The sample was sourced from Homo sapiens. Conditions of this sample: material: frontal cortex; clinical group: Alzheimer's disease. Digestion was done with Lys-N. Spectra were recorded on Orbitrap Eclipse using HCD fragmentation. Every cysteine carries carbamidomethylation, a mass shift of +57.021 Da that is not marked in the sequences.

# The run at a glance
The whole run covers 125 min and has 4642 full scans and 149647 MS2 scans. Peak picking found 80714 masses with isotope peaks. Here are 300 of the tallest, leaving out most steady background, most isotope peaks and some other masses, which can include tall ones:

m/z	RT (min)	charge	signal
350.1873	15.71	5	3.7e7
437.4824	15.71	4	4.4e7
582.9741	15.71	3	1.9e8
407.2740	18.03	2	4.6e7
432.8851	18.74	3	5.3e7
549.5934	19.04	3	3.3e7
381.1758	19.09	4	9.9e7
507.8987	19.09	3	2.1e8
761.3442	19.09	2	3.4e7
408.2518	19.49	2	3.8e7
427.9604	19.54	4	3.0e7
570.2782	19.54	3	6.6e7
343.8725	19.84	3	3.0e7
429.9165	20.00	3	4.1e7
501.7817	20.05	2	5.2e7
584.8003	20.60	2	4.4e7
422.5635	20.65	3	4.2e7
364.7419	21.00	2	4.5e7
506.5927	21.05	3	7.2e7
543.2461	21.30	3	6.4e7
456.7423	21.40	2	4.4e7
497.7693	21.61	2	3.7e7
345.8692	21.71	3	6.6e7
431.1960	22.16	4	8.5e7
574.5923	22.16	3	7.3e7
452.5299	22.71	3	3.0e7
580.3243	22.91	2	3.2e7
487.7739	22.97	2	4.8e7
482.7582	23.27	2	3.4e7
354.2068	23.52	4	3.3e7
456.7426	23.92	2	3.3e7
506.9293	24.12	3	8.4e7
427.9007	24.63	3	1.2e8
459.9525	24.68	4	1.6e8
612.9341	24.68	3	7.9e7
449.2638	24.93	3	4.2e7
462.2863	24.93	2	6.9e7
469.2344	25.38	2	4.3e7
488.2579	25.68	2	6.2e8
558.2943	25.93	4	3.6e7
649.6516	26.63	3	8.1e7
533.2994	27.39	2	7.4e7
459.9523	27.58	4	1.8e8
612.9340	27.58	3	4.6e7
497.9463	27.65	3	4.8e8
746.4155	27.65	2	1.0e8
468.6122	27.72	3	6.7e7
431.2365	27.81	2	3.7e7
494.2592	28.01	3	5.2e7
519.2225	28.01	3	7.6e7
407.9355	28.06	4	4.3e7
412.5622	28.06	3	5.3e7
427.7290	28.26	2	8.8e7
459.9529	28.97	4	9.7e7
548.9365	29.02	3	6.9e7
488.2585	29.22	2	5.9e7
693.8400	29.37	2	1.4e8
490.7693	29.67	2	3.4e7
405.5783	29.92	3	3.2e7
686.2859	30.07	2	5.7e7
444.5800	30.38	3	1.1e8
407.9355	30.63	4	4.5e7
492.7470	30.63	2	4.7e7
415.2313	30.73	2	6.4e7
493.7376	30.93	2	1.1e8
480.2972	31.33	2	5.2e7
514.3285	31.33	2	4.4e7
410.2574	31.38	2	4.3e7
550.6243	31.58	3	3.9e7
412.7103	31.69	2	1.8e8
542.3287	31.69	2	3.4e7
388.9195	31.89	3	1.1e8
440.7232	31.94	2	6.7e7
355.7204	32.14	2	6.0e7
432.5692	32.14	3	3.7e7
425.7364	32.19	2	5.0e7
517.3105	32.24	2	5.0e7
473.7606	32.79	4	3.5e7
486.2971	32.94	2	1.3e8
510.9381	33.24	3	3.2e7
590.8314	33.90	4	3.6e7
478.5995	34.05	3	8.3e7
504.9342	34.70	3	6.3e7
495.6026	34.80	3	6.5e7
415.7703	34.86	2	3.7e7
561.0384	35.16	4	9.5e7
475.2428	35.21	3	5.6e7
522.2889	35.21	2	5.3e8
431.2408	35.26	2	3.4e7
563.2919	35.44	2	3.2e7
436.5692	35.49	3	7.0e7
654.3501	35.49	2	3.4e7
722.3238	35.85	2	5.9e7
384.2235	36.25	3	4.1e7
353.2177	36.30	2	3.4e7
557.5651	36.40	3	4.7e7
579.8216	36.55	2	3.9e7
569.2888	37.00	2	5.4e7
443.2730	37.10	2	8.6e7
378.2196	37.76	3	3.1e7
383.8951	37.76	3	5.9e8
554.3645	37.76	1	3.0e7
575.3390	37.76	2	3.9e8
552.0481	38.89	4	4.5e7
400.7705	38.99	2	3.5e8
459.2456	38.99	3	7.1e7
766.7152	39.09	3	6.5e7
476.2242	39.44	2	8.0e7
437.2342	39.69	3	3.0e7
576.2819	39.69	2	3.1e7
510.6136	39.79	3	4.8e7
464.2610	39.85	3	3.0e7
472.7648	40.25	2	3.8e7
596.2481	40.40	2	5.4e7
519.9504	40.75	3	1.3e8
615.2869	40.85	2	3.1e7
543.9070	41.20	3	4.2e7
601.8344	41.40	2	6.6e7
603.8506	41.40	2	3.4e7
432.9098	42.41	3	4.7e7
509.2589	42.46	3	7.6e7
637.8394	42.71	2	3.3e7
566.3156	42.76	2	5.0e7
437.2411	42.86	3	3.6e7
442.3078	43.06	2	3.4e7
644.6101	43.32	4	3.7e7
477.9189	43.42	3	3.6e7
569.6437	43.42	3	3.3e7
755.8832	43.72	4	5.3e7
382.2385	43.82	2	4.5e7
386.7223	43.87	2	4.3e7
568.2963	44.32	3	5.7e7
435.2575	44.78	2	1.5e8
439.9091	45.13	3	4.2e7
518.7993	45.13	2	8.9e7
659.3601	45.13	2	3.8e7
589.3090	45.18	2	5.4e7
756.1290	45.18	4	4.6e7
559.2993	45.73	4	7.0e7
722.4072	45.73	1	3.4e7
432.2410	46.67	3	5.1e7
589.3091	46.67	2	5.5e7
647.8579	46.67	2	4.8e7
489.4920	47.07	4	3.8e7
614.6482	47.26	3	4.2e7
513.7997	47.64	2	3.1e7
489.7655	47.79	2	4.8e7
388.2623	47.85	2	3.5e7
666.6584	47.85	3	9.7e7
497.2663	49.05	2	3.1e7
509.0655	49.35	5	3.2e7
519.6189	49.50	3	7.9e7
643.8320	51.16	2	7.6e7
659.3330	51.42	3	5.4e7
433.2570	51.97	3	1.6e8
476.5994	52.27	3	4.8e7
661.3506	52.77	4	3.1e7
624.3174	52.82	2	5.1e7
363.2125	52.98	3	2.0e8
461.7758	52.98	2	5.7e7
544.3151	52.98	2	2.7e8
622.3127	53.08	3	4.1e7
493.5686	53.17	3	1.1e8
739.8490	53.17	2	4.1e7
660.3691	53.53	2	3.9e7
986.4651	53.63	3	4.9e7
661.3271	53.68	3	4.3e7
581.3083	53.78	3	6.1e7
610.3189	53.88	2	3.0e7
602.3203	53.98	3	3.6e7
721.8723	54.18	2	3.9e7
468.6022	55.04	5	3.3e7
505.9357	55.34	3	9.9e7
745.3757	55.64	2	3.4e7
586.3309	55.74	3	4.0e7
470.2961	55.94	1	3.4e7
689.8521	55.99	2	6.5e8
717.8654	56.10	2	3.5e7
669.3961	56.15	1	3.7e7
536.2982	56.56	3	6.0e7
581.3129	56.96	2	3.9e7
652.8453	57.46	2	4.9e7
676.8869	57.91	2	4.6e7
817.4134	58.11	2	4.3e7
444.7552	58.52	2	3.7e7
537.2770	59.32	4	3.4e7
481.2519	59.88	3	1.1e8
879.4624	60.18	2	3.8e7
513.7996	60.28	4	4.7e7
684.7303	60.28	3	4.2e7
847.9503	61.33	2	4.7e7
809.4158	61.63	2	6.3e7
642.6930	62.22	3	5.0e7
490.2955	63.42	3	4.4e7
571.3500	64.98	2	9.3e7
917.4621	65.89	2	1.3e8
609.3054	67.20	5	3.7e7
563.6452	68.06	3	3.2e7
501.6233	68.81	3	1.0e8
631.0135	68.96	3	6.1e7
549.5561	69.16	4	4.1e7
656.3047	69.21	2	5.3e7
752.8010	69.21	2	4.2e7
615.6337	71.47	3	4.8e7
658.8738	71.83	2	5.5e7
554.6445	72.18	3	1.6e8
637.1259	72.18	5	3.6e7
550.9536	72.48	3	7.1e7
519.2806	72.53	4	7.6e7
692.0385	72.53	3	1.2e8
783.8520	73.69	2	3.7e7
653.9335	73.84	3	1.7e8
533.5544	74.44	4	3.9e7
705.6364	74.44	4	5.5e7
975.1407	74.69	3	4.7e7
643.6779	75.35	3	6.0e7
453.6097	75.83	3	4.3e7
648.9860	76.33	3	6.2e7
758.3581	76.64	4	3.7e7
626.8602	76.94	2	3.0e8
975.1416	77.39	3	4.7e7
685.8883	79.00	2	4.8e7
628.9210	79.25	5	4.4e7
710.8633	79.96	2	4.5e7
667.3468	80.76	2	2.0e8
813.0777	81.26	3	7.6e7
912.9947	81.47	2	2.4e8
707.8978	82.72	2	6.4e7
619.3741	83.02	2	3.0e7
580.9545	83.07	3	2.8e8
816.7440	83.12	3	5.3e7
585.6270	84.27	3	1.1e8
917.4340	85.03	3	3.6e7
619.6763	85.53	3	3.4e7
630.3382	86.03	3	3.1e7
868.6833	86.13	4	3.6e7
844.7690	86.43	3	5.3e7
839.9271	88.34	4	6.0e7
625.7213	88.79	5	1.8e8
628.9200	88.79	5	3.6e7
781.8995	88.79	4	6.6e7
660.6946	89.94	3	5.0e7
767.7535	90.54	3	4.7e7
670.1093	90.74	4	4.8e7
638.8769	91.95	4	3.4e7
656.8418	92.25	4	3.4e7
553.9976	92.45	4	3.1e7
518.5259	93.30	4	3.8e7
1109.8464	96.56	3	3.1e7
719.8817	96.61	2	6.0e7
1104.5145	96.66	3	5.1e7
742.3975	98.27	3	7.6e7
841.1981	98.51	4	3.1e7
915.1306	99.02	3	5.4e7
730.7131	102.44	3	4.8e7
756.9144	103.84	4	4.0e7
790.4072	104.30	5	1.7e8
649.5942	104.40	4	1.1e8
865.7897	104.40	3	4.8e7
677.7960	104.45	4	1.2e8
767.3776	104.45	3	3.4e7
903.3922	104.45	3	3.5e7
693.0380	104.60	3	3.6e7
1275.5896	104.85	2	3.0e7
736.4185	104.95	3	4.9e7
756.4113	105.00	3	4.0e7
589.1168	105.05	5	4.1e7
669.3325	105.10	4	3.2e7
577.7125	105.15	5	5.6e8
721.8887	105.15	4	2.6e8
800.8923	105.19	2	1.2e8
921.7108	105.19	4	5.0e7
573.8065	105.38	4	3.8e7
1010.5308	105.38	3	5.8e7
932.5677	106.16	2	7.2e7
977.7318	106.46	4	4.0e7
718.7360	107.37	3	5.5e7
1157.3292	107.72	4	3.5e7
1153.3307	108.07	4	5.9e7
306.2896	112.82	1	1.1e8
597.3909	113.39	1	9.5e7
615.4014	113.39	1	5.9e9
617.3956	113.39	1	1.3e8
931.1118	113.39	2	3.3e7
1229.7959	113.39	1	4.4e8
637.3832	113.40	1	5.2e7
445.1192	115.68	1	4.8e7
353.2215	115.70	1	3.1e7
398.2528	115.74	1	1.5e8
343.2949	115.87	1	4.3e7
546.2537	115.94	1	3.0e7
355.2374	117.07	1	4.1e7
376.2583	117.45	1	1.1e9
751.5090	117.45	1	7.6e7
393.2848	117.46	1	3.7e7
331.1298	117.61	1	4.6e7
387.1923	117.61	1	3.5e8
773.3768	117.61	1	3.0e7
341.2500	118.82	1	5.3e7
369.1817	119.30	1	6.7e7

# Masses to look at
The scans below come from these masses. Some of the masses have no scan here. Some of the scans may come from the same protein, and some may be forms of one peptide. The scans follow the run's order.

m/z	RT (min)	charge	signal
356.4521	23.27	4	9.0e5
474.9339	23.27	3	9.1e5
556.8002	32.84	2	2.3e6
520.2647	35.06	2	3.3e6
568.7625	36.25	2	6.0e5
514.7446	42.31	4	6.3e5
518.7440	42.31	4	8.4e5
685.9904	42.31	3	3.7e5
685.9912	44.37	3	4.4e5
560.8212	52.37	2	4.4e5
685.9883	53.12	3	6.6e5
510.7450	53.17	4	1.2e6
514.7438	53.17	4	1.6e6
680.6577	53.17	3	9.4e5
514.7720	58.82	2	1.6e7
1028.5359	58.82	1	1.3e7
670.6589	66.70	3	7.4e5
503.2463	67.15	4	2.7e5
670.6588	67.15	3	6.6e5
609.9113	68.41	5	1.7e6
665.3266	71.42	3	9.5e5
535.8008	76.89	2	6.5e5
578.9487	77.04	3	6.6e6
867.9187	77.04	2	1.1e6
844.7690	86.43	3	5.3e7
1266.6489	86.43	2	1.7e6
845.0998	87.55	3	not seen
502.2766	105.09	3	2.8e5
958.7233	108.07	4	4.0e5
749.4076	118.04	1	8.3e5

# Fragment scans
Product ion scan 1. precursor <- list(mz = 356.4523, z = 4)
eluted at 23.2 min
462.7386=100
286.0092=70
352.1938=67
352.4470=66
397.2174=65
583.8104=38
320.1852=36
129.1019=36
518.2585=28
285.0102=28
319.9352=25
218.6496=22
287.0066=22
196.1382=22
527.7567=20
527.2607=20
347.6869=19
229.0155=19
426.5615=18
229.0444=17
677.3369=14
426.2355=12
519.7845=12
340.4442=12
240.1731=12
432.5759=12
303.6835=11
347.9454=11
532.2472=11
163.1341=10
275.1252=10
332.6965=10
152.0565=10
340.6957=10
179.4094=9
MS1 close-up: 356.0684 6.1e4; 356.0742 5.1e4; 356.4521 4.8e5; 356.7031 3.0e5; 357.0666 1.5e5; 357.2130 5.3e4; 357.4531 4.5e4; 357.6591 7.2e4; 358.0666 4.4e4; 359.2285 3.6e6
Peptide call: KKIEMVRAYRE
Confidence: confident, 98%
Close rivals: nothing close
From: 14-3-3 protein gamma (YWHAG, P61981)
Fragment annotation: 347.69 [y5^2]; 397.22 [y6^2]; 462.74 [y7^2]; 527.26 [y8^2]; 583.81 [y9^2]; 129.10 [b2^2]; 677.34 [y5-NH3]; 518.26 [y8-H2O^2]; 240.17 [b2-NH3]; 352.19 [parent-NH3^4]; 352.45 [parent-NH3^4 M+1]

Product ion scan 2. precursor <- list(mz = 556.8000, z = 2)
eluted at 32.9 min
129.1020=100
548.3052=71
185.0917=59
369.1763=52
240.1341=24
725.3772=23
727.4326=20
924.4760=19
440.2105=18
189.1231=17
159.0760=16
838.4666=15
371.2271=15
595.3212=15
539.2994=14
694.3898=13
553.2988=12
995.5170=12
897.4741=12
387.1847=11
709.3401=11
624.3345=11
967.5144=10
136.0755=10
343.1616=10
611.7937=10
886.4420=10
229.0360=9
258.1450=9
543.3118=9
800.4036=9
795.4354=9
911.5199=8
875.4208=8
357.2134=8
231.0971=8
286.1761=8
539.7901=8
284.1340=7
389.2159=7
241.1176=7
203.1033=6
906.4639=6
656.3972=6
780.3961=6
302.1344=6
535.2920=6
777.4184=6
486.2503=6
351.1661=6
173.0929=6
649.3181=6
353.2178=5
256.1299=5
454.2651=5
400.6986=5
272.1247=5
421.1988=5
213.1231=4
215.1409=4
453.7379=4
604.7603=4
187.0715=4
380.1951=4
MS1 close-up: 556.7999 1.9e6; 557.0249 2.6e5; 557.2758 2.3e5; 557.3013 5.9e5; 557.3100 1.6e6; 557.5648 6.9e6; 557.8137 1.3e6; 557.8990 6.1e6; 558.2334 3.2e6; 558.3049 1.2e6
Peptide call: KSPPGQVTEAV
Confidence: confident, 99%
Close rivals: nothing close
From: Aldo-keto reductase family 1 member B1 (AKR1B1, P15121)
Fragment annotation: 189.12 [y2]; 897.47 [y9]; 595.32 [b6]; 694.39 [b7]; 795.44 [b8]; 924.48 [b9]; 995.52 [b10]; 777.42 [b8-H2O]; 389.22 [b8-H2O^2]; 906.46 [b9-H2O]; 453.74 [b9-H2O^2]; 967.51 [a10]

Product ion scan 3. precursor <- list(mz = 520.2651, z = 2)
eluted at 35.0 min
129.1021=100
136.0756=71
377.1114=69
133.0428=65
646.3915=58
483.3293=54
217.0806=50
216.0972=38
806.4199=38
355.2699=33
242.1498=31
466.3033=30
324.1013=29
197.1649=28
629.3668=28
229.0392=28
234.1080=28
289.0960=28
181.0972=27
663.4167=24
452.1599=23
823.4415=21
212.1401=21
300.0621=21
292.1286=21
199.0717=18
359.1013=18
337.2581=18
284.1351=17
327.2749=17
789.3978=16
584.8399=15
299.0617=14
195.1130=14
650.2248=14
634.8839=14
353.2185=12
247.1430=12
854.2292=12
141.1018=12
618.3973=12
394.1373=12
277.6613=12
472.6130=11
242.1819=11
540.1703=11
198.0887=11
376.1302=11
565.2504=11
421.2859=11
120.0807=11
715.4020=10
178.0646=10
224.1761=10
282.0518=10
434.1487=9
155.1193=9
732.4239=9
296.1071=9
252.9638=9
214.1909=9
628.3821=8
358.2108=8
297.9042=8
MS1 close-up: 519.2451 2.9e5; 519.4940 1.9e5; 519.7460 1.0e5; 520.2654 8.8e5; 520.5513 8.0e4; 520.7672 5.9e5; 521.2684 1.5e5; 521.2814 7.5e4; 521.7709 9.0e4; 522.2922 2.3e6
Peptide call: KLIQYCQS
Confidence: confident, 99%
Close rivals: nothing close
From: Aldo-keto reductase family 1 member B1 (AKR1B1, P15121)
Fragment annotation: 234.11 [y2]; 394.14 [y3]; 355.27 [b3]; 483.33 [b4]; 646.39 [b5]; 806.42 [b6]; 216.10 [y2-H2O]; 217.08 [y2-NH3]; 376.13 [y3-H2O]; 377.11 [y3-NH3]; 540.17 [y4-NH3]; 224.18 [b2-H2O]; 337.26 [b3-H2O]; 466.30 [b4-NH3]; 628.38 [b5-H2O]; 629.37 [b5-NH3]; 789.40 [b6-NH3]; 214.19 [a2]; 327.27 [a3]; 618.40 [a5]; 242.15 [int(IQ)]; 289.10 [int(CQ)]; 292.13 [int(QY)]; 296.11 [int(YC-CO)]; 324.10 [int(YC)]; 452.16 [int(QYC)]; 133.04 [immonium C(cam)]; 136.08 [immonium Y]

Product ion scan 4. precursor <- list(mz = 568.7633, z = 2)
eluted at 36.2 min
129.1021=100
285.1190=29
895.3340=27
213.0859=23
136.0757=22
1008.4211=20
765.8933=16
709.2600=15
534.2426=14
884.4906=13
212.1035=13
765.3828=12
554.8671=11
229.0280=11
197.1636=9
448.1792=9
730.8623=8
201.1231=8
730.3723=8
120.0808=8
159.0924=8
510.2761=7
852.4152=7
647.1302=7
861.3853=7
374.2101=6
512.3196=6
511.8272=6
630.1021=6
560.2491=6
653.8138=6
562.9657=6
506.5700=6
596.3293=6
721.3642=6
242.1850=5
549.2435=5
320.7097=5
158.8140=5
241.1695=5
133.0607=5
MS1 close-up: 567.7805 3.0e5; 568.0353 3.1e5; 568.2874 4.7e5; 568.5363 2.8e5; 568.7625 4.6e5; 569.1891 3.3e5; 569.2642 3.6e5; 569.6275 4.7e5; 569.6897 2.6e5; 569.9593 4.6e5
Peptide call: KLWCTYHE
Confidence: confident, 99%
Close rivals: nothing close
From: Aldo-keto reductase family 1 member B1 (AKR1B1, P15121)
Fragment annotation: 285.12 [y2]; 448.18 [y3]; 709.26 [y5]; 895.33 [y6]; 1008.42 [y7]; 242.19 [b2]; 852.42 [b6]; 560.25 [parent-NH3^2]; 136.08 [immonium Y]; 159.09 [immonium W]

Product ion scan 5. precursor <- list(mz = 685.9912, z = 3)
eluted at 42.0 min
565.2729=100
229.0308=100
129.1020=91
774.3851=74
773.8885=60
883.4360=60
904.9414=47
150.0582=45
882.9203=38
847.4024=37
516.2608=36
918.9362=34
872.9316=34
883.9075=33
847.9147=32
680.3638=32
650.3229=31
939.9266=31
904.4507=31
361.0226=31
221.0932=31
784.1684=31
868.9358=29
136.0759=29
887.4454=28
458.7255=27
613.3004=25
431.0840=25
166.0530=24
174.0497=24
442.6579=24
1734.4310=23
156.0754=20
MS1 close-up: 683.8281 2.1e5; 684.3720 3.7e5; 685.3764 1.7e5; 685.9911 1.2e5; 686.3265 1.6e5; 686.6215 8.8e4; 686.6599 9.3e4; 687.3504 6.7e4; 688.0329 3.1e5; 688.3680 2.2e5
Peptide call: KARLAEQAERYDDM(ox)AAAM
Confidence: probable, 90%
Close rivals: nothing close
From: 14-3-3 protein gamma (YWHAG, P61981)
Fragment annotation: 150.06 [y1]; 221.09 [y2]; 773.89 [b13^2]; 847.40 [b14^2]; 882.92 [b15^2]; 136.08 [immonium Y]; 774.39 [b13^2 M+1]

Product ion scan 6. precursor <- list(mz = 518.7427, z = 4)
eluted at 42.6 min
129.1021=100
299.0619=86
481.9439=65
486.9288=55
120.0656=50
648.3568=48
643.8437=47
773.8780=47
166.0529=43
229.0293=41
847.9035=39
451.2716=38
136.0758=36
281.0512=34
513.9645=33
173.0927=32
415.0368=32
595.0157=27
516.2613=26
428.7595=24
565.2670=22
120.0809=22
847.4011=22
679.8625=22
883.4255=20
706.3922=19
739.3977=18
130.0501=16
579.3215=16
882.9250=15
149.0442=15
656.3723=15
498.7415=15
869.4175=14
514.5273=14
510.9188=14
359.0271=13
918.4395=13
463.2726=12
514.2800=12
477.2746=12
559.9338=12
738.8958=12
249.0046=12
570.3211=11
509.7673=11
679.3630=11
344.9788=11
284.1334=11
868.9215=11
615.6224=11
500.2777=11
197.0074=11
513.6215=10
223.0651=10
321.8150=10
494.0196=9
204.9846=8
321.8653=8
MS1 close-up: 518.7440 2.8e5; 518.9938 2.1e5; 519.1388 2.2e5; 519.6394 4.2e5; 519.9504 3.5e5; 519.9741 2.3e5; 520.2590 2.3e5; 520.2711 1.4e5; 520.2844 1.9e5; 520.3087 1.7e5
Against scan 5, this peptide measures about 15.99 Da heavier. Shared peaks include that scan's b13^2, b14^2 and b15^2. Shifted by that mass: scan 5's y1 to 166.05.
Peptide call: KARLAEQAERYDDM(ox)AAAM(ox)
Confidence: probable, 90%
Close rivals: nothing close
From: 14-3-3 protein gamma (YWHAG, P61981)
Fragment annotation: 166.05 [y1]; 773.88 [b13^2]; 516.26 [b13^3]; 847.40 [b14^2]; 565.27 [b14^3]; 882.93 [b15^2]; 918.44 [b16^2]; 173.09 [y2-CH4SO]; 136.08 [immonium Y]; 847.90 [b14^2 M+1]; 883.43 [b15^2 M+1]

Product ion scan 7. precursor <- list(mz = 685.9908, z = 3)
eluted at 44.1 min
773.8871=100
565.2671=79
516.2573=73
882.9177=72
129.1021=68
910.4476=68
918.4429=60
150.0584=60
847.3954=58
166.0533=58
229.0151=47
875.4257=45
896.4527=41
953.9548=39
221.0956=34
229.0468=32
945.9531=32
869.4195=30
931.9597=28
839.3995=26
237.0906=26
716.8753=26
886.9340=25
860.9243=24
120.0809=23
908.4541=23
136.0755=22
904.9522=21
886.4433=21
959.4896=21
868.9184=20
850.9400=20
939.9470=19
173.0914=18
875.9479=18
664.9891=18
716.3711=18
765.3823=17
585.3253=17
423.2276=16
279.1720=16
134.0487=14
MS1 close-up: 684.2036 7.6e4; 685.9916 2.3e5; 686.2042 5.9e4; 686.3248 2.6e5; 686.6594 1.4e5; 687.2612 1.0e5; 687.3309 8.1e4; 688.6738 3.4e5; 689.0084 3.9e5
Same precursor as scan 5, but 2 min later. Shared peaks include that scan's b13^2, b14^2, b15^2, y1 and y2.
Peptide call: KARLAEQAERYDDM(ox)AAAM
Confidence: probable, 90%
Close rivals: nothing close
From: 14-3-3 protein gamma (YWHAG, P61981)
Fragment annotation: 150.06 [y1]; 221.10 [y2]; 716.37 [b12^2]; 773.89 [b13^2]; 847.40 [b14^2]; 882.92 [b15^2]; 918.44 [b16^2]; 953.95 [b17^2]; 765.38 [b13-NH3^2]; 136.08 [immonium Y]; 716.88 [b12^2 M+1]

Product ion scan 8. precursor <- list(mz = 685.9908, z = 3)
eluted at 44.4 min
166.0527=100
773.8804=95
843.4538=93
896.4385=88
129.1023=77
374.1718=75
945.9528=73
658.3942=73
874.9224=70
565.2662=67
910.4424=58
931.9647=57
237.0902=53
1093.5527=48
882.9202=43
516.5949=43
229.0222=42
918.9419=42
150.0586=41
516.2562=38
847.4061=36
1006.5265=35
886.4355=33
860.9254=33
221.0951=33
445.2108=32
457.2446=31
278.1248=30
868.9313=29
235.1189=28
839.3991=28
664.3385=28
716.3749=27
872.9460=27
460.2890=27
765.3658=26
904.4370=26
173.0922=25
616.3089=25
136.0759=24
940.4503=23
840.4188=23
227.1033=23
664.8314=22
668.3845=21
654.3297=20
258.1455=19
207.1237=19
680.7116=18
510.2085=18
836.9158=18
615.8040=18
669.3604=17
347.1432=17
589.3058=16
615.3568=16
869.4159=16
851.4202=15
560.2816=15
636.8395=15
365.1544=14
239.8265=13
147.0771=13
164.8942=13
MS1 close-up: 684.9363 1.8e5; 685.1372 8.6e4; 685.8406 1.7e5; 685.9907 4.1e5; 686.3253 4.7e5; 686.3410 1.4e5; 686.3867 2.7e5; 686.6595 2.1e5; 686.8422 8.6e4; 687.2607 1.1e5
Against scan 6, this peptide measures about 15.99 Da lighter. Recurring here: that scan's b13^2 and y1. Shifted by that mass, divided by the ion's charge: that scan's b14^2 to 839.40, b15^2 to 874.92, b16^2 to 910.44.
Peptide call: KARLAEQAERYDDMAAAM(ox)
Confidence: probable, 90%
Close rivals: nothing close
From: 14-3-3 protein gamma (YWHAG, P61981)
Fragment annotation: 166.05 [y1]; 237.09 [y2]; 510.21 [y5]; 716.37 [b12^2]; 773.88 [b13^2]; 839.40 [b14^2]; 874.92 [b15^2]; 910.44 [b16^2]; 945.95 [b17^2]; 173.09 [y2-CH4SO]; 765.37 [b13-NH3^2]; 136.08 [immonium Y]

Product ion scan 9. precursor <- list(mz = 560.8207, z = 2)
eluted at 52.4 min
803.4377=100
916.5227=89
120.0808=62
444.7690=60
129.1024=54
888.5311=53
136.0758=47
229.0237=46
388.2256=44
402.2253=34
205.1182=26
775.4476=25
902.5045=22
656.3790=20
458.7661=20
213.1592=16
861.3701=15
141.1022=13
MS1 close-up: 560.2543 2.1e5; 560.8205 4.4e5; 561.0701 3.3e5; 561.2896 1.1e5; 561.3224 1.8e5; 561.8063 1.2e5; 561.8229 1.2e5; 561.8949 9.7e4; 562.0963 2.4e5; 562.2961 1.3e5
Peptide call: KREELFIVS
Confidence: probable, 90%
Close rivals: nothing close
From: Aldo-keto reductase family 1 member B1 (AKR1B1, P15121)
Fragment annotation: 205.12 [y2]; 656.38 [b5]; 803.44 [b6]; 402.23 [b6^2]; 916.52 [b7]; 458.77 [b7^2]; 775.45 [a6]; 888.53 [a7]; 213.16 [int(IV)]; 120.08 [immonium F]

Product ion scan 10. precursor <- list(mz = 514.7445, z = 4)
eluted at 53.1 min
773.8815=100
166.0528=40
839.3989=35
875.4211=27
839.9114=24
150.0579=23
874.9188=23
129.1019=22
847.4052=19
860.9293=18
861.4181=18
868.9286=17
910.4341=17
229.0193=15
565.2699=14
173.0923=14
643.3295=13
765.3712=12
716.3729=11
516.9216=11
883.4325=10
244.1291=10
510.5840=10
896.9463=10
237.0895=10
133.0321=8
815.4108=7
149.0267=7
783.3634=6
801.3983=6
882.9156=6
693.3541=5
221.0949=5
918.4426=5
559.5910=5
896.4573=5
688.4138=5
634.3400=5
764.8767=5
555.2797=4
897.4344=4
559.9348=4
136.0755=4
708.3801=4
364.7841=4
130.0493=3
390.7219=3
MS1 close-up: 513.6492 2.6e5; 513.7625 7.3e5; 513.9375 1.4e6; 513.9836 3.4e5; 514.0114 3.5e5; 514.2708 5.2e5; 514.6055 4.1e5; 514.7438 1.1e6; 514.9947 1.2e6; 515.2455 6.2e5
The same neutral mass as scan 8, at another charge, but 9 min later. Shared peaks include that scan's b12^2, b13^2, b14^2, b15^2, b16^2, y1 and y2.
Peptide call: KARLAEQAERYDDMAAAM(ox)
Confidence: probable, 90%
Close rivals: nothing close
From: 14-3-3 protein gamma (YWHAG, P61981)
Fragment annotation: 166.05 [y1]; 237.09 [y2]; 716.37 [b12^2]; 773.88 [b13^2]; 839.40 [b14^2]; 559.93 [b14^3]; 874.92 [b15^2]; 910.43 [b16^2]; 173.09 [y2-CH4SO]; 244.13 [y3-CH4SO]; 390.72 [b7-NH3^2]; 764.88 [b13-H2O^2]; 765.37 [b13-NH3^2]; 136.08 [immonium Y]; 875.42 [b15^2 M+1]

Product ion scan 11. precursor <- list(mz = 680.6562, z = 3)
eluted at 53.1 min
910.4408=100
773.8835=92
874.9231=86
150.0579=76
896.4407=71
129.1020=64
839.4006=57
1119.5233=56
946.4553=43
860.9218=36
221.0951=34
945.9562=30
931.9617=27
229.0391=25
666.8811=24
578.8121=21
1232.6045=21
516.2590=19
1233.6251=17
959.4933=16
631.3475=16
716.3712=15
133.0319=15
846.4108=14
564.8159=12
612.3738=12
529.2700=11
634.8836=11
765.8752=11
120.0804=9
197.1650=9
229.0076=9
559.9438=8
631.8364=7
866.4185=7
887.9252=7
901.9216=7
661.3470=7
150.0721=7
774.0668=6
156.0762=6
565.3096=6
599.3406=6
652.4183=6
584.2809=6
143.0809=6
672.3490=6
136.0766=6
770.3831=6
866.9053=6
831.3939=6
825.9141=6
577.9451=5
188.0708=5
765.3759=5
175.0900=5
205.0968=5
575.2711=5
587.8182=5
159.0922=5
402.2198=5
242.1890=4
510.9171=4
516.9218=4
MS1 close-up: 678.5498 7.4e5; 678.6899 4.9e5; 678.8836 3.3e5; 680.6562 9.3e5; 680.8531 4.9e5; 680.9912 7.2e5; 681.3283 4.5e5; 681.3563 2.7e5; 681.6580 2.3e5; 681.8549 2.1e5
Compared with scan 10, the neutral mass is about 16.00 Da lighter. Shared peaks include scan 10's b12^2, b13^2, b14^2, b15^2 and b16^2.
Peptide call: KARLAEQAERYDDMAAAM
Confidence: probable, 90%
Close rivals: nothing close
From: 14-3-3 protein gamma (YWHAG, P61981)
Fragment annotation: 150.06 [y1]; 221.10 [y2]; 716.37 [b12^2]; 773.88 [b13^2]; 839.40 [b14^2]; 874.92 [b15^2]; 910.44 [b16^2]; 945.96 [b17^2]; 765.38 [b13-NH3^2]; 901.92 [b16-NH3^2]; 143.08 [int(AA)]; 136.08 [immonium Y]; 946.46 [b17^2 M+1]

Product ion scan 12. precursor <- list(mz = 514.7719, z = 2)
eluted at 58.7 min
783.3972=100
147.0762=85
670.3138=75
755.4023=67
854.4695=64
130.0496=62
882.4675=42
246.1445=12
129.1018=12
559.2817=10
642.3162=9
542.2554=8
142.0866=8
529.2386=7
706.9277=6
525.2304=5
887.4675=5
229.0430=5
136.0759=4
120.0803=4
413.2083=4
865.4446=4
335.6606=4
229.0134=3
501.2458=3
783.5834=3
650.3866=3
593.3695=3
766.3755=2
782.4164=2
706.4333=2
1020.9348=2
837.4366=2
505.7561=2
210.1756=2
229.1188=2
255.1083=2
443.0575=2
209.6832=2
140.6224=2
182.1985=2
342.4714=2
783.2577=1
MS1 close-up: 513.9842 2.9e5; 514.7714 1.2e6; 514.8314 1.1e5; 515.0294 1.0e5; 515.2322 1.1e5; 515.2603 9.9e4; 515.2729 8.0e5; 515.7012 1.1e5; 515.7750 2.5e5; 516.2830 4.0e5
Peptide call: (ac)-VDREQLVQ
Confidence: confident, 99%
Close rivals: nothing close
From: 14-3-3 protein gamma (YWHAG, P61981)
Fragment annotation: 147.08 [y1]; 246.14 [y2]; 142.09 [b1]; 542.26 [b4]; 670.31 [b5]; 335.66 [b5^2]; 783.40 [b6]; 882.47 [b7]; 130.05 [y1-NH3]; 755.40 [y6-NH3]; 525.23 [b4-NH3]; 766.38 [b6-NH3]; 865.44 [b7-NH3]; 229.12 [a2]; 642.32 [a5]; 854.47 [a7]; 529.24 [int(DREQ)]

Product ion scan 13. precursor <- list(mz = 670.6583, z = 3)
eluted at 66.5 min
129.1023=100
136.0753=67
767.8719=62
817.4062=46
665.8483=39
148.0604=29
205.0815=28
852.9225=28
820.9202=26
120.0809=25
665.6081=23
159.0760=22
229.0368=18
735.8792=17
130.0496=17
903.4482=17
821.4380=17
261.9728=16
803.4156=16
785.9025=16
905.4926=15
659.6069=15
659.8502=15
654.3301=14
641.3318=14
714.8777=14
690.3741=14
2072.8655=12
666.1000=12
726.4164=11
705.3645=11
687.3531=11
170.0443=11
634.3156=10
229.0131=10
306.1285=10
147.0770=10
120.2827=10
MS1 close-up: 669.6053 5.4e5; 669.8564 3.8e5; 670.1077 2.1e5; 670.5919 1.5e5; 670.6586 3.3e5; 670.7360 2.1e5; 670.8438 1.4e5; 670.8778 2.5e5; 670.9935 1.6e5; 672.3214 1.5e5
Peptide call: KM(ox)KGDYYRYLAEVATGE
Confidence: probable, 90%
Close rivals: nothing close
From: 14-3-3 protein gamma (YWHAG, P61981)
Fragment annotation: 148.06 [y1]; 205.08 [y2]; 306.13 [y3]; 767.87 [b12^2]; 817.41 [b13^2]; 852.92 [b14^2]; 903.45 [b15^2]; 130.05 [y1-H2O]; 136.08 [immonium Y]

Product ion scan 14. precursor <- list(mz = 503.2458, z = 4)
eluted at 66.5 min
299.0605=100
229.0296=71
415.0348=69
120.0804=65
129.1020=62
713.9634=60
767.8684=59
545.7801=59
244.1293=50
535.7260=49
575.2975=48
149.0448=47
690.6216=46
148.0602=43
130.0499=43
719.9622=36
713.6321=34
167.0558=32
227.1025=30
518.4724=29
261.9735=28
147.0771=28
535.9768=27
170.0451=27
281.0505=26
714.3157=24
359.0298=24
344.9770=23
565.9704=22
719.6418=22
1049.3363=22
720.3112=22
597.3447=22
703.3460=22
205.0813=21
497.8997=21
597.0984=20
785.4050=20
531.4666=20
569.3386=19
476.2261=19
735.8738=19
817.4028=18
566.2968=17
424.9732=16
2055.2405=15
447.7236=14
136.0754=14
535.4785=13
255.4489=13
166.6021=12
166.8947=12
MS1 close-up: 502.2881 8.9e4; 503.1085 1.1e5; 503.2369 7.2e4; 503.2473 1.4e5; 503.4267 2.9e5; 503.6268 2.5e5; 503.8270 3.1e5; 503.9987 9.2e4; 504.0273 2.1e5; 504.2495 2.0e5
Same neutral mass as scan 13, at another charge and at about the same time. The peaks in common include that scan's b12^2, b13^2, y1 and y2.
Peptide call: KM(ox)KGDYYRYLAEVATGE
Confidence: probable, 90%
Close rivals: nothing close
From: 14-3-3 protein gamma (YWHAG, P61981)
Fragment annotation: 148.06 [y1]; 205.08 [y2]; 703.35 [b11^2]; 767.87 [b12^2]; 817.40 [b13^2]; 130.05 [y1-H2O]; 545.78 [y10-H2O^2]; 136.08 [immonium Y]

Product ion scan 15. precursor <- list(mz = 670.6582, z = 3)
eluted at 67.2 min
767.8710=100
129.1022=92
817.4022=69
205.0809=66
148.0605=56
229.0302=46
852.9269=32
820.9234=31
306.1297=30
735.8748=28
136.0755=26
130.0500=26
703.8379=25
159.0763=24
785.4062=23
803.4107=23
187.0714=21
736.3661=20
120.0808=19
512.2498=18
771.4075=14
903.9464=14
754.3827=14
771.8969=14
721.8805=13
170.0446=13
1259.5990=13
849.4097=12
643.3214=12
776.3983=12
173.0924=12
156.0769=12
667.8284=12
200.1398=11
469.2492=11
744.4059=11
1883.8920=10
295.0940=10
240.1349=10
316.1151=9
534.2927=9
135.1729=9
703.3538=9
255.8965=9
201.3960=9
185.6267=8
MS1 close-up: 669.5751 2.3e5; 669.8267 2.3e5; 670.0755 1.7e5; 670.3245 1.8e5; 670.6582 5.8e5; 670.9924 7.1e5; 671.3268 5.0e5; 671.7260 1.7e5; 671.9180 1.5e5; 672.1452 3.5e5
The same precursor as scan 13. The peaks in common include that scan's b12^2, b13^2, b14^2, y1, y2 and y3.
Peptide call: KM(ox)KGDYYRYLAEVATGE
Confidence: probable, 90%
Close rivals: nothing close
From: 14-3-3 protein gamma (YWHAG, P61981)
Fragment annotation: 148.06 [y1]; 205.08 [y2]; 306.13 [y3]; 667.83 [b10^2]; 703.35 [b11^2]; 767.87 [b12^2]; 817.40 [b13^2]; 852.93 [b14^2]; 130.05 [y1-H2O]; 187.07 [y2-H2O]; 159.08 [int(TG)]; 173.09 [int(AT)]; 136.08 [immonium Y]

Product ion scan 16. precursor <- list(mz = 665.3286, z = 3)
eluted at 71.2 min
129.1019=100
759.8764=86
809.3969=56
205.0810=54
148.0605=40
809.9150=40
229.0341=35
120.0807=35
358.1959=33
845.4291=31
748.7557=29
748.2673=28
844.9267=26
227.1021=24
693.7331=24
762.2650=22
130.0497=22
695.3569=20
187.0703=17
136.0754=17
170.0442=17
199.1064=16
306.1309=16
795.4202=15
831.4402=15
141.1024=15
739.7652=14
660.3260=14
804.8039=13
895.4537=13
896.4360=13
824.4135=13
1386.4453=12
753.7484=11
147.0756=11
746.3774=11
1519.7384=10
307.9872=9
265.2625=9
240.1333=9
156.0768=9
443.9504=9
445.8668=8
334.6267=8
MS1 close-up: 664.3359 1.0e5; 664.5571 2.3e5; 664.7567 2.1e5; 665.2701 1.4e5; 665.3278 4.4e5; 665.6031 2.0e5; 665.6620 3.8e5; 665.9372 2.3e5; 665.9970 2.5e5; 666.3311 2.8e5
Compared with scan 15, the neutral mass is about 15.99 Da lighter. The peaks in common include that scan's y1, y2 and y3. Shifted by that mass, divided by the ion's charge: scan 15's b11^2 to 695.36, b12^2 to 759.88, b14^2 to 844.93.
Peptide call: KMKGDYYRYLAEVATGE
Confidence: probable, 90%
Close rivals: nothing close
From: 14-3-3 protein gamma (YWHAG, P61981)
Fragment annotation: 148.06 [y1]; 205.08 [y2]; 306.13 [y3]; 695.36 [b11^2]; 759.88 [b12^2]; 844.93 [b14^2]; 895.45 [b15^2]; 130.05 [y1-H2O]; 187.07 [y2-H2O]; 136.08 [immonium Y]; 845.43 [b14^2 M+1]

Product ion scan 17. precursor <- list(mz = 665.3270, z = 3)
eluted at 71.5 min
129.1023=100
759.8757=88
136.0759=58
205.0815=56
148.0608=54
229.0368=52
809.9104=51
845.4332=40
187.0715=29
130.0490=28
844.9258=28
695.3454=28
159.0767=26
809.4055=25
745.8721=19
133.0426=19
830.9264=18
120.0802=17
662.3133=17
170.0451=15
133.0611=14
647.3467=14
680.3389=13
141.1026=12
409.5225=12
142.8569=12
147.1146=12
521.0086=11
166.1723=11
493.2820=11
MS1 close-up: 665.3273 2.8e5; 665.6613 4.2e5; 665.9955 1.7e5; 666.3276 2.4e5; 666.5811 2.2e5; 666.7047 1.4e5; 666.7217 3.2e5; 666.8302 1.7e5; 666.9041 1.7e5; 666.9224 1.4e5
Same precursor as scan 16 and at about the same time. Recurring here: that scan's b11^2, b12^2, b14^2, y1 and y2.
Peptide call: KMKGDYYRYLAEVATGE
Confidence: probable, 90%
Close rivals: nothing close
From: 14-3-3 protein gamma (YWHAG, P61981)
Fragment annotation: 148.06 [y1]; 205.08 [y2]; 695.35 [b11^2]; 759.88 [b12^2]; 809.41 [b13^2]; 844.93 [b14^2]; 130.05 [y1-H2O]; 187.07 [y2-H2O]; 159.08 [int(TG)]; 136.08 [immonium Y]; 845.43 [b14^2 M+1]

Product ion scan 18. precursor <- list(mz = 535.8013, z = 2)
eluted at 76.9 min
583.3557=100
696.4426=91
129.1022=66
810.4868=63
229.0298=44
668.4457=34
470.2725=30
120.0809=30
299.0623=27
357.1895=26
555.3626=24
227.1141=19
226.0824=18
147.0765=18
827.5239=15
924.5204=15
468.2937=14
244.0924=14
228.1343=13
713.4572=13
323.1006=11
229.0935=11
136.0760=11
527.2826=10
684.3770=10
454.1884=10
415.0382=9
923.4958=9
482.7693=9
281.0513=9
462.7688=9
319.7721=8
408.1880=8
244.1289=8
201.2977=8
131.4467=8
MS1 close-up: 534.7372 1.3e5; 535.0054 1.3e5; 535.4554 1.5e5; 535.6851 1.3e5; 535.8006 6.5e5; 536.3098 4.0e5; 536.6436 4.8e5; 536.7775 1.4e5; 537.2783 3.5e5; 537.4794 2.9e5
Peptide call: (ac)-ASRLLLNNGA
Confidence: confident, 99%
Close rivals: nothing close
From: Aldo-keto reductase family 1 member B1 (AKR1B1, P15121)
Fragment annotation: 147.08 [y2]; 357.19 [b3]; 470.27 [b4]; 583.36 [b5]; 696.44 [b6]; 810.49 [b7]; 924.52 [b8]; 462.77 [b8^2]; 244.09 [y3-NH3]; 482.77 [b9-NH3^2]; 555.36 [a5]; 668.45 [a6]; 527.28 [parent-NH3^2]; 228.13 [int(LN)]; 229.09 [int(NN)]

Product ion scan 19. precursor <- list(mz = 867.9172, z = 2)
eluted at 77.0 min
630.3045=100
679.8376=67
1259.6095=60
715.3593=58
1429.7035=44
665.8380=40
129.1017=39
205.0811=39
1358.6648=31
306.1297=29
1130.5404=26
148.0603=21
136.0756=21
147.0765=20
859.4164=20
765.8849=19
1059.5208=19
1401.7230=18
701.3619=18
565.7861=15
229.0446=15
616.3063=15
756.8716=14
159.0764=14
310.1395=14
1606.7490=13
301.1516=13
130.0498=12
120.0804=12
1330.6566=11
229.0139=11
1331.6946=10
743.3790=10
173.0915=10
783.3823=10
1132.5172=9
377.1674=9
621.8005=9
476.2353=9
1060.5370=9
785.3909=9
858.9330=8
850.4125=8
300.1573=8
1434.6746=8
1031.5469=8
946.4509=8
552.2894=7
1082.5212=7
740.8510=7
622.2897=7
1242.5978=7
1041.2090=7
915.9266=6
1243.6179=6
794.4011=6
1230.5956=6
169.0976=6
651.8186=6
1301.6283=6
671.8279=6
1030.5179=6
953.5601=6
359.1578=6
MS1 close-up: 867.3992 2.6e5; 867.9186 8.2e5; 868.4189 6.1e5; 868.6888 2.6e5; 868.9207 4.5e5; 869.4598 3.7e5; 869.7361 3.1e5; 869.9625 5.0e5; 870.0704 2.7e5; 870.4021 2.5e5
Compared with scan 17, this peptide measures about 259.14 Da lighter. Shared peaks include scan 17's y1 and y2. Moved by the same mass, divided by the ion's charge: scan 17's b11^2 to 565.79 (b9^2 here), b12^2 to 630.30 (b10^2 here), b13^2 to 679.84 (b11^2 here), b14^2 to 715.36 (b12^2 here).
Peptide call: KGDYYRYLAEVATGE
Confidence: confident, 99%
Close rivals: nothing close
From: 14-3-3 protein gamma (YWHAG, P61981)
Fragment annotation: 148.06 [y1]; 205.08 [y2]; 306.13 [y3]; 377.17 [y4]; 476.24 [y5]; 1434.67 [y12]; 1606.75 [y14]; 301.15 [b3]; 783.38 [b6]; 946.45 [b7]; 1059.52 [b8]; 1130.54 [b9]; 565.79 [b9^2]; 1259.61 [b10]; 630.30 [b10^2]; 1358.66 [b11]; 679.84 [b11^2]; 1429.70 [b12]; 715.36 [b12^2]; 765.88 [b13^2]; 794.40 [b14^2]; 130.05 [y1-H2O]; 359.16 [y4-H2O]; 169.10 [b2-NH3]; 1242.60 [b10-NH3]; 621.80 [b10-NH3^2]; 756.87 [b13-H2O^2]; 785.39 [b14-H2O^2]; 1401.72 [a12]; 859.42 [parent-NH3^2]; 159.08 [int(TG)]; 173.09 [int(AT)]; 300.16 [int(AEV)]; 136.08 [immonium Y]

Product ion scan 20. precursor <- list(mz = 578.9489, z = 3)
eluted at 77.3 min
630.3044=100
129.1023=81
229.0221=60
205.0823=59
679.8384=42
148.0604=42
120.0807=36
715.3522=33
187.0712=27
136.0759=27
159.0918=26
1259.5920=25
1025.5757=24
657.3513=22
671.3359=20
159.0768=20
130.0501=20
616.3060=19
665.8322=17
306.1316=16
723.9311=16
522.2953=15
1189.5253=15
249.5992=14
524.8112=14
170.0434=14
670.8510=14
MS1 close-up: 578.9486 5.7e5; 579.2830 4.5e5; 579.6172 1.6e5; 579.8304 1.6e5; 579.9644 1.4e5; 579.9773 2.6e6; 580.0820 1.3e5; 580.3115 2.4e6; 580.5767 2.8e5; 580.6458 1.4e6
The same neutral mass as scan 19, at another charge and at about the same time. The peaks in common include that scan's b10, b10^2, b11^2, b12^2, y1, y2 and y3.
Peptide call: KGDYYRYLAEVATGE
Confidence: probable, 90%
Close rivals: nothing close
From: 14-3-3 protein gamma (YWHAG, P61981)
Fragment annotation: 148.06 [y1]; 205.08 [y2]; 306.13 [y3]; 1259.59 [b10]; 630.30 [b10^2]; 679.84 [b11^2]; 715.35 [b12^2]; 130.05 [y1-H2O]; 187.07 [y2-H2O]; 671.34 [b11-NH3^2]; 159.08 [int(TG)]; 136.08 [immonium Y]

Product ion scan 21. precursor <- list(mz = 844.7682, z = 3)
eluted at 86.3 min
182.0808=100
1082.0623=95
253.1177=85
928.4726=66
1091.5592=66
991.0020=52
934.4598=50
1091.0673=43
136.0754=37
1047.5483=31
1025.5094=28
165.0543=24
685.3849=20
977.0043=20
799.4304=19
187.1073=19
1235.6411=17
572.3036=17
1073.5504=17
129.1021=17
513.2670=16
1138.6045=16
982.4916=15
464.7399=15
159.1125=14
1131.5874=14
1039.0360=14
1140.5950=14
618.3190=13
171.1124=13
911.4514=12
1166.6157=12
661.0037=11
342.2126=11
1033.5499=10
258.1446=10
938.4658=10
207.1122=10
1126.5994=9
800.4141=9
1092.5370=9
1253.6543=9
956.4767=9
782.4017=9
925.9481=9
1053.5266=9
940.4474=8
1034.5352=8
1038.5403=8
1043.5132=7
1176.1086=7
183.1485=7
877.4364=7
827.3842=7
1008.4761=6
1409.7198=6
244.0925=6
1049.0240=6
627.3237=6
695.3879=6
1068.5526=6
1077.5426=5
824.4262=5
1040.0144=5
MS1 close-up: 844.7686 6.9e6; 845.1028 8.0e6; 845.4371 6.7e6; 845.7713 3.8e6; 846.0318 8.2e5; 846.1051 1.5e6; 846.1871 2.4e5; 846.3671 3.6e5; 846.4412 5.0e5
Peptide call: KNVTELNEPLSNEERNLLSVAY
Confidence: confident, 99%
Close rivals: nothing close
From: 14-3-3 protein gamma (YWHAG, P61981)
Fragment annotation: 182.08 [y1]; 253.12 [y2]; 342.21 [b3]; 572.30 [b5]; 685.38 [b6]; 799.43 [b7]; 928.47 [b8]; 464.74 [b8^2]; 513.27 [b9^2]; 1138.60 [b10]; 877.44 [b15^2]; 934.46 [b16^2]; 991.00 [b17^2]; 1047.55 [b18^2]; 1091.07 [b19^2]; 1140.60 [b20^2]; 1176.11 [b21^2]; 782.40 [b7-NH3]; 911.45 [b8-NH3]; 925.95 [b16-NH3^2]; 982.49 [b17-NH3^2]; 1038.54 [b18-H2O^2]; 1039.04 [b18-NH3^2]; 1082.06 [b19-H2O^2]; 1131.59 [b20-H2O^2]; 159.11 [int(SV-CO)]; 171.11 [int(VA)]; 187.11 [int(SV)]; 244.09 [int(NE)]; 258.14 [int(SVA)]; 136.08 [immonium Y]

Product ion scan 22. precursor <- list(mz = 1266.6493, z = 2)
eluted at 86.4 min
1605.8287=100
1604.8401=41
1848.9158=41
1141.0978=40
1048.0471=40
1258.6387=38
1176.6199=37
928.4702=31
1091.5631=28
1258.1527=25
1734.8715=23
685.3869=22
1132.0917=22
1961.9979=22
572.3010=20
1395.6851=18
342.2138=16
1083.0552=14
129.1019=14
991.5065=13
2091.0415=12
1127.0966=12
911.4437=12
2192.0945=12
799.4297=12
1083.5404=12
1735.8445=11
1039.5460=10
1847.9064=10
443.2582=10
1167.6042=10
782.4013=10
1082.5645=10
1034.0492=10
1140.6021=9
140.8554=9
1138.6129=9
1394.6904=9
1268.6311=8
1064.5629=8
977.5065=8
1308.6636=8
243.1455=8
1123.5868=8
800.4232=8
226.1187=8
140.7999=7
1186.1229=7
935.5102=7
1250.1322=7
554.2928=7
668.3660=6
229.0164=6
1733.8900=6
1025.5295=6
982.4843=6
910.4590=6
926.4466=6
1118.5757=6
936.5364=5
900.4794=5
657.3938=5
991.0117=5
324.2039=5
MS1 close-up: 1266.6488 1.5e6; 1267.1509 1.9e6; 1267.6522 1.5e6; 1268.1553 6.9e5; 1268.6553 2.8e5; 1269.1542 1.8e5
The same neutral mass as scan 21, at another charge and at about the same time. The peaks in common include scan 21's b3, b5, b6, b7, b8, b10, b17^2 and b20^2.
Peptide call: KNVTELNEPLSNEERNLLSVAY
Confidence: confident, 99%
Close rivals: nothing close
From: 14-3-3 protein gamma (YWHAG, P61981)
Fragment annotation: 1064.56 [y9]; 1394.69 [y12]; 1604.84 [y14]; 1733.89 [y15]; 1847.91 [y16]; 243.15 [b2]; 342.21 [b3]; 443.26 [b4]; 572.30 [b5]; 685.39 [b6]; 799.43 [b7]; 928.47 [b8]; 1025.53 [b9]; 1138.61 [b10]; 991.01 [b17^2]; 1140.60 [b20^2]; 226.12 [b2-NH3]; 324.20 [b3-H2O]; 554.29 [b5-H2O]; 668.37 [b6-NH3]; 782.40 [b7-NH3]; 910.46 [b8-H2O]; 911.44 [b8-NH3]; 1735.84 [b15-H2O]; 982.48 [b17-NH3^2]; 1082.56 [b19-NH3^2]; 1132.09 [b20-NH3^2]; 1167.60 [b21-NH3^2]; 657.39 [a6]; 900.48 [a8]; 1258.15 [parent-NH3^2]

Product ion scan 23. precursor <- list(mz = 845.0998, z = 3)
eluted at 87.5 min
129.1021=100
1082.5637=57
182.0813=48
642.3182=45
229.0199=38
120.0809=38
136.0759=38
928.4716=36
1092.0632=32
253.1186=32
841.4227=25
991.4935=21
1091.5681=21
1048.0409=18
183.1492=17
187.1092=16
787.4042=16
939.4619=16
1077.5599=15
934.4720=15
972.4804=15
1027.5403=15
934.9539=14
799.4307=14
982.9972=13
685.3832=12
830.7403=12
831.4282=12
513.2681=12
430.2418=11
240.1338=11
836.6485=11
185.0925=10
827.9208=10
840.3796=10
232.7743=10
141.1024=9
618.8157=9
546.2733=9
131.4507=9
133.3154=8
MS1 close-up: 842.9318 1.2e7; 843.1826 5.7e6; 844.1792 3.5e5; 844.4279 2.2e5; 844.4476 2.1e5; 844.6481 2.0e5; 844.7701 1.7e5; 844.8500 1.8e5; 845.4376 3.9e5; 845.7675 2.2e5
Peptide call: KNVTELNEPLSN(deam)EERNLLSVAY
Confidence: possible, 50%
Close rivals: KNVTELNEPLSNEERN(deam)LLSVAY - unlikely, 35%
From: 14-3-3 protein gamma (YWHAG, P61981)
Fragment annotation for the leading candidate: 182.08 [y1]; 253.12 [y2]; 685.38 [b6]; 799.43 [b7]; 928.47 [b8]; 513.27 [b9^2]; 934.95 [b16^2]; 991.49 [b17^2]; 1048.04 [b18^2]; 1091.57 [b19^2]; 972.48 [y17-H2O^2]; 136.08 [immonium Y]; 1092.06 [b19^2 M+1]

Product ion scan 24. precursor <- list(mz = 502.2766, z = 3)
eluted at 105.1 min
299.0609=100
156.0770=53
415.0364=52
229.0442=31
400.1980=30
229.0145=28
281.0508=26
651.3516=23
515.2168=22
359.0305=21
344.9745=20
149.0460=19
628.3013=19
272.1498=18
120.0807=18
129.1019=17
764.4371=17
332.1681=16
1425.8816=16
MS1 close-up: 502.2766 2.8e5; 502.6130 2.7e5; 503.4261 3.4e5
Peptide call: KFFEVILIDPFH
Confidence: confident, 99%
Close rivals: nothing close
From: Large ribosomal subunit protein eL15 (RPL15, P61313)
Fragment annotation: 156.08 [y1]; 400.20 [y3]; 628.30 [y5]; 651.35 [b5]; 764.44 [b6]; 120.08 [immonium F]

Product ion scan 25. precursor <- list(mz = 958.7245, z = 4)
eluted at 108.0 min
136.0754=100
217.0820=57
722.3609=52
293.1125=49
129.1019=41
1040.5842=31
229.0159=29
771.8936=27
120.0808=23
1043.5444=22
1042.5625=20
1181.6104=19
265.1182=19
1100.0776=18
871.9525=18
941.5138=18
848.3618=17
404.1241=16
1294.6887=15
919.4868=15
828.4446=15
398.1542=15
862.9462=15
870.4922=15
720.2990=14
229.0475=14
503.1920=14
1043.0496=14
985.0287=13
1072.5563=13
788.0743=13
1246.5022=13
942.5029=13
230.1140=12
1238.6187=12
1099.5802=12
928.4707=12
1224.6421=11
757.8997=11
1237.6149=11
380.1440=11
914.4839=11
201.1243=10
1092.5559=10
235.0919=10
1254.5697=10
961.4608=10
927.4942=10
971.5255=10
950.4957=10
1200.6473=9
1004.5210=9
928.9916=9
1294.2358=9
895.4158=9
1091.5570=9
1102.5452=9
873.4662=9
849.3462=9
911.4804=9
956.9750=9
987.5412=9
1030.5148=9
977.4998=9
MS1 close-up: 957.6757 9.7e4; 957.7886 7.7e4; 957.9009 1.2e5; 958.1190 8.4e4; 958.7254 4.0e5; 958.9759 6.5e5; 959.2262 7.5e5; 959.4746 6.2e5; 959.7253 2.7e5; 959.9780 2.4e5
Peptide call: KIEKELEAVCQDVLSLLDNYLIKNCSETQYES
Confidence: probable, 90%
Close rivals: nothing close
From: 14-3-3 protein gamma (YWHAG, P61981)
Fragment annotation: 235.09 [y2]; 398.15 [y3]; 870.49 [b7]; 941.51 [b8]; 1040.58 [b9]; 1200.65 [b10]; 722.36 [b12^2]; 771.89 [b13^2]; 828.44 [b14^2]; 871.95 [b15^2]; 985.03 [b17^2]; 1042.56 [b18^2]; 1099.58 [b19^2]; 217.08 [y2-H2O]; 380.14 [y3-H2O]; 862.95 [b15-H2O^2]; 919.49 [b16-H2O^2]; 201.12 [int(LS)]; 230.11 [int(TQ)]; 265.12 [int(YE-CO)]; 293.11 [int(YE)]; 404.12 [int(CQD)]; 503.19 [int(VCQD)]; 136.08 [immonium Y]; 1100.08 [b19^2 M+1]

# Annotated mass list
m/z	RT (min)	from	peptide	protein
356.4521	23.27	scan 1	KKIEMVRAYRE	YWHAG
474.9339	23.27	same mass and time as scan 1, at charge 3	KKIEMVRAYRE	YWHAG
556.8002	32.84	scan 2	KSPPGQVTEAV	AKR1B1
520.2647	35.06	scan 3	KLIQYCQS	AKR1B1
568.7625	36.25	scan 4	KLWCTYHE	AKR1B1
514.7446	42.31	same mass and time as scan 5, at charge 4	KARLAEQAERYDDM(ox)AAAM	YWHAG
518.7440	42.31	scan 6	KARLAEQAERYDDM(ox)AAAM(ox)	YWHAG
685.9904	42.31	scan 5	KARLAEQAERYDDM(ox)AAAM	YWHAG
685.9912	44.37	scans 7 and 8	KARLAEQAERYDDMAAAM(ox)	YWHAG
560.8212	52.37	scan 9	KREELFIVS	AKR1B1
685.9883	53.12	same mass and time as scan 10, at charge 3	KARLAEQAERYDDMAAAM(ox)	YWHAG
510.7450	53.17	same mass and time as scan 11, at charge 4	KARLAEQAERYDDMAAAM	YWHAG
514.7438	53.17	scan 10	KARLAEQAERYDDMAAAM(ox)	YWHAG
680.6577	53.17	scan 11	KARLAEQAERYDDMAAAM	YWHAG
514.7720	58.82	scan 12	(ac)-VDREQLVQ	YWHAG
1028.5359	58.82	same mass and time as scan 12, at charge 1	(ac)-VDREQLVQ	YWHAG
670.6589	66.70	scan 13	KM(ox)KGDYYRYLAEVATGE	YWHAG
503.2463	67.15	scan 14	KM(ox)KGDYYRYLAEVATGE	YWHAG
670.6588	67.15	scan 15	KM(ox)KGDYYRYLAEVATGE	YWHAG
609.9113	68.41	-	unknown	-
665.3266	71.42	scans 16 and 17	KMKGDYYRYLAEVATGE	YWHAG
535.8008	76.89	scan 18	(ac)-ASRLLLNNGA	AKR1B1
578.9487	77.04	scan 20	KGDYYRYLAEVATGE	YWHAG
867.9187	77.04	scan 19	KGDYYRYLAEVATGE	YWHAG
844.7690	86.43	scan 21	KNVTELNEPLSNEERNLLSVAY	YWHAG
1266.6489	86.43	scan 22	KNVTELNEPLSNEERNLLSVAY	YWHAG
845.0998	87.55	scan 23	KNVTELNEPLSN(deam)EERNLLSVAY (site uncertain)	YWHAG
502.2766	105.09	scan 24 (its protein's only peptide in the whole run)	KFFEVILIDPFH	RPL15 (rests on one peptide)
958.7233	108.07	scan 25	KIEKELEAVCQDVLSLLDNYLIKNCSETQYES	YWHAG
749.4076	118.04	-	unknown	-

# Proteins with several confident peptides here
- Scans 1, 5, 6, 7, 8, 10, 11, 12, 13, 14, 15, 16, 17, 19, 20, 21, 22, 23 and 25: 7 peptides of 14-3-3 protein gamma (YWHAG, P61981). These scans cover residues 2-49, 77-119 and 125-141 of its 247 residues.
- Scans 2, 3, 4, 9 and 18: 5 peptides of Aldo-keto reductase family 1 member B1 (AKR1B1, P15121). These scans cover residues 2-11, 22-32, 69-85 and 195-202 of its 316 residues.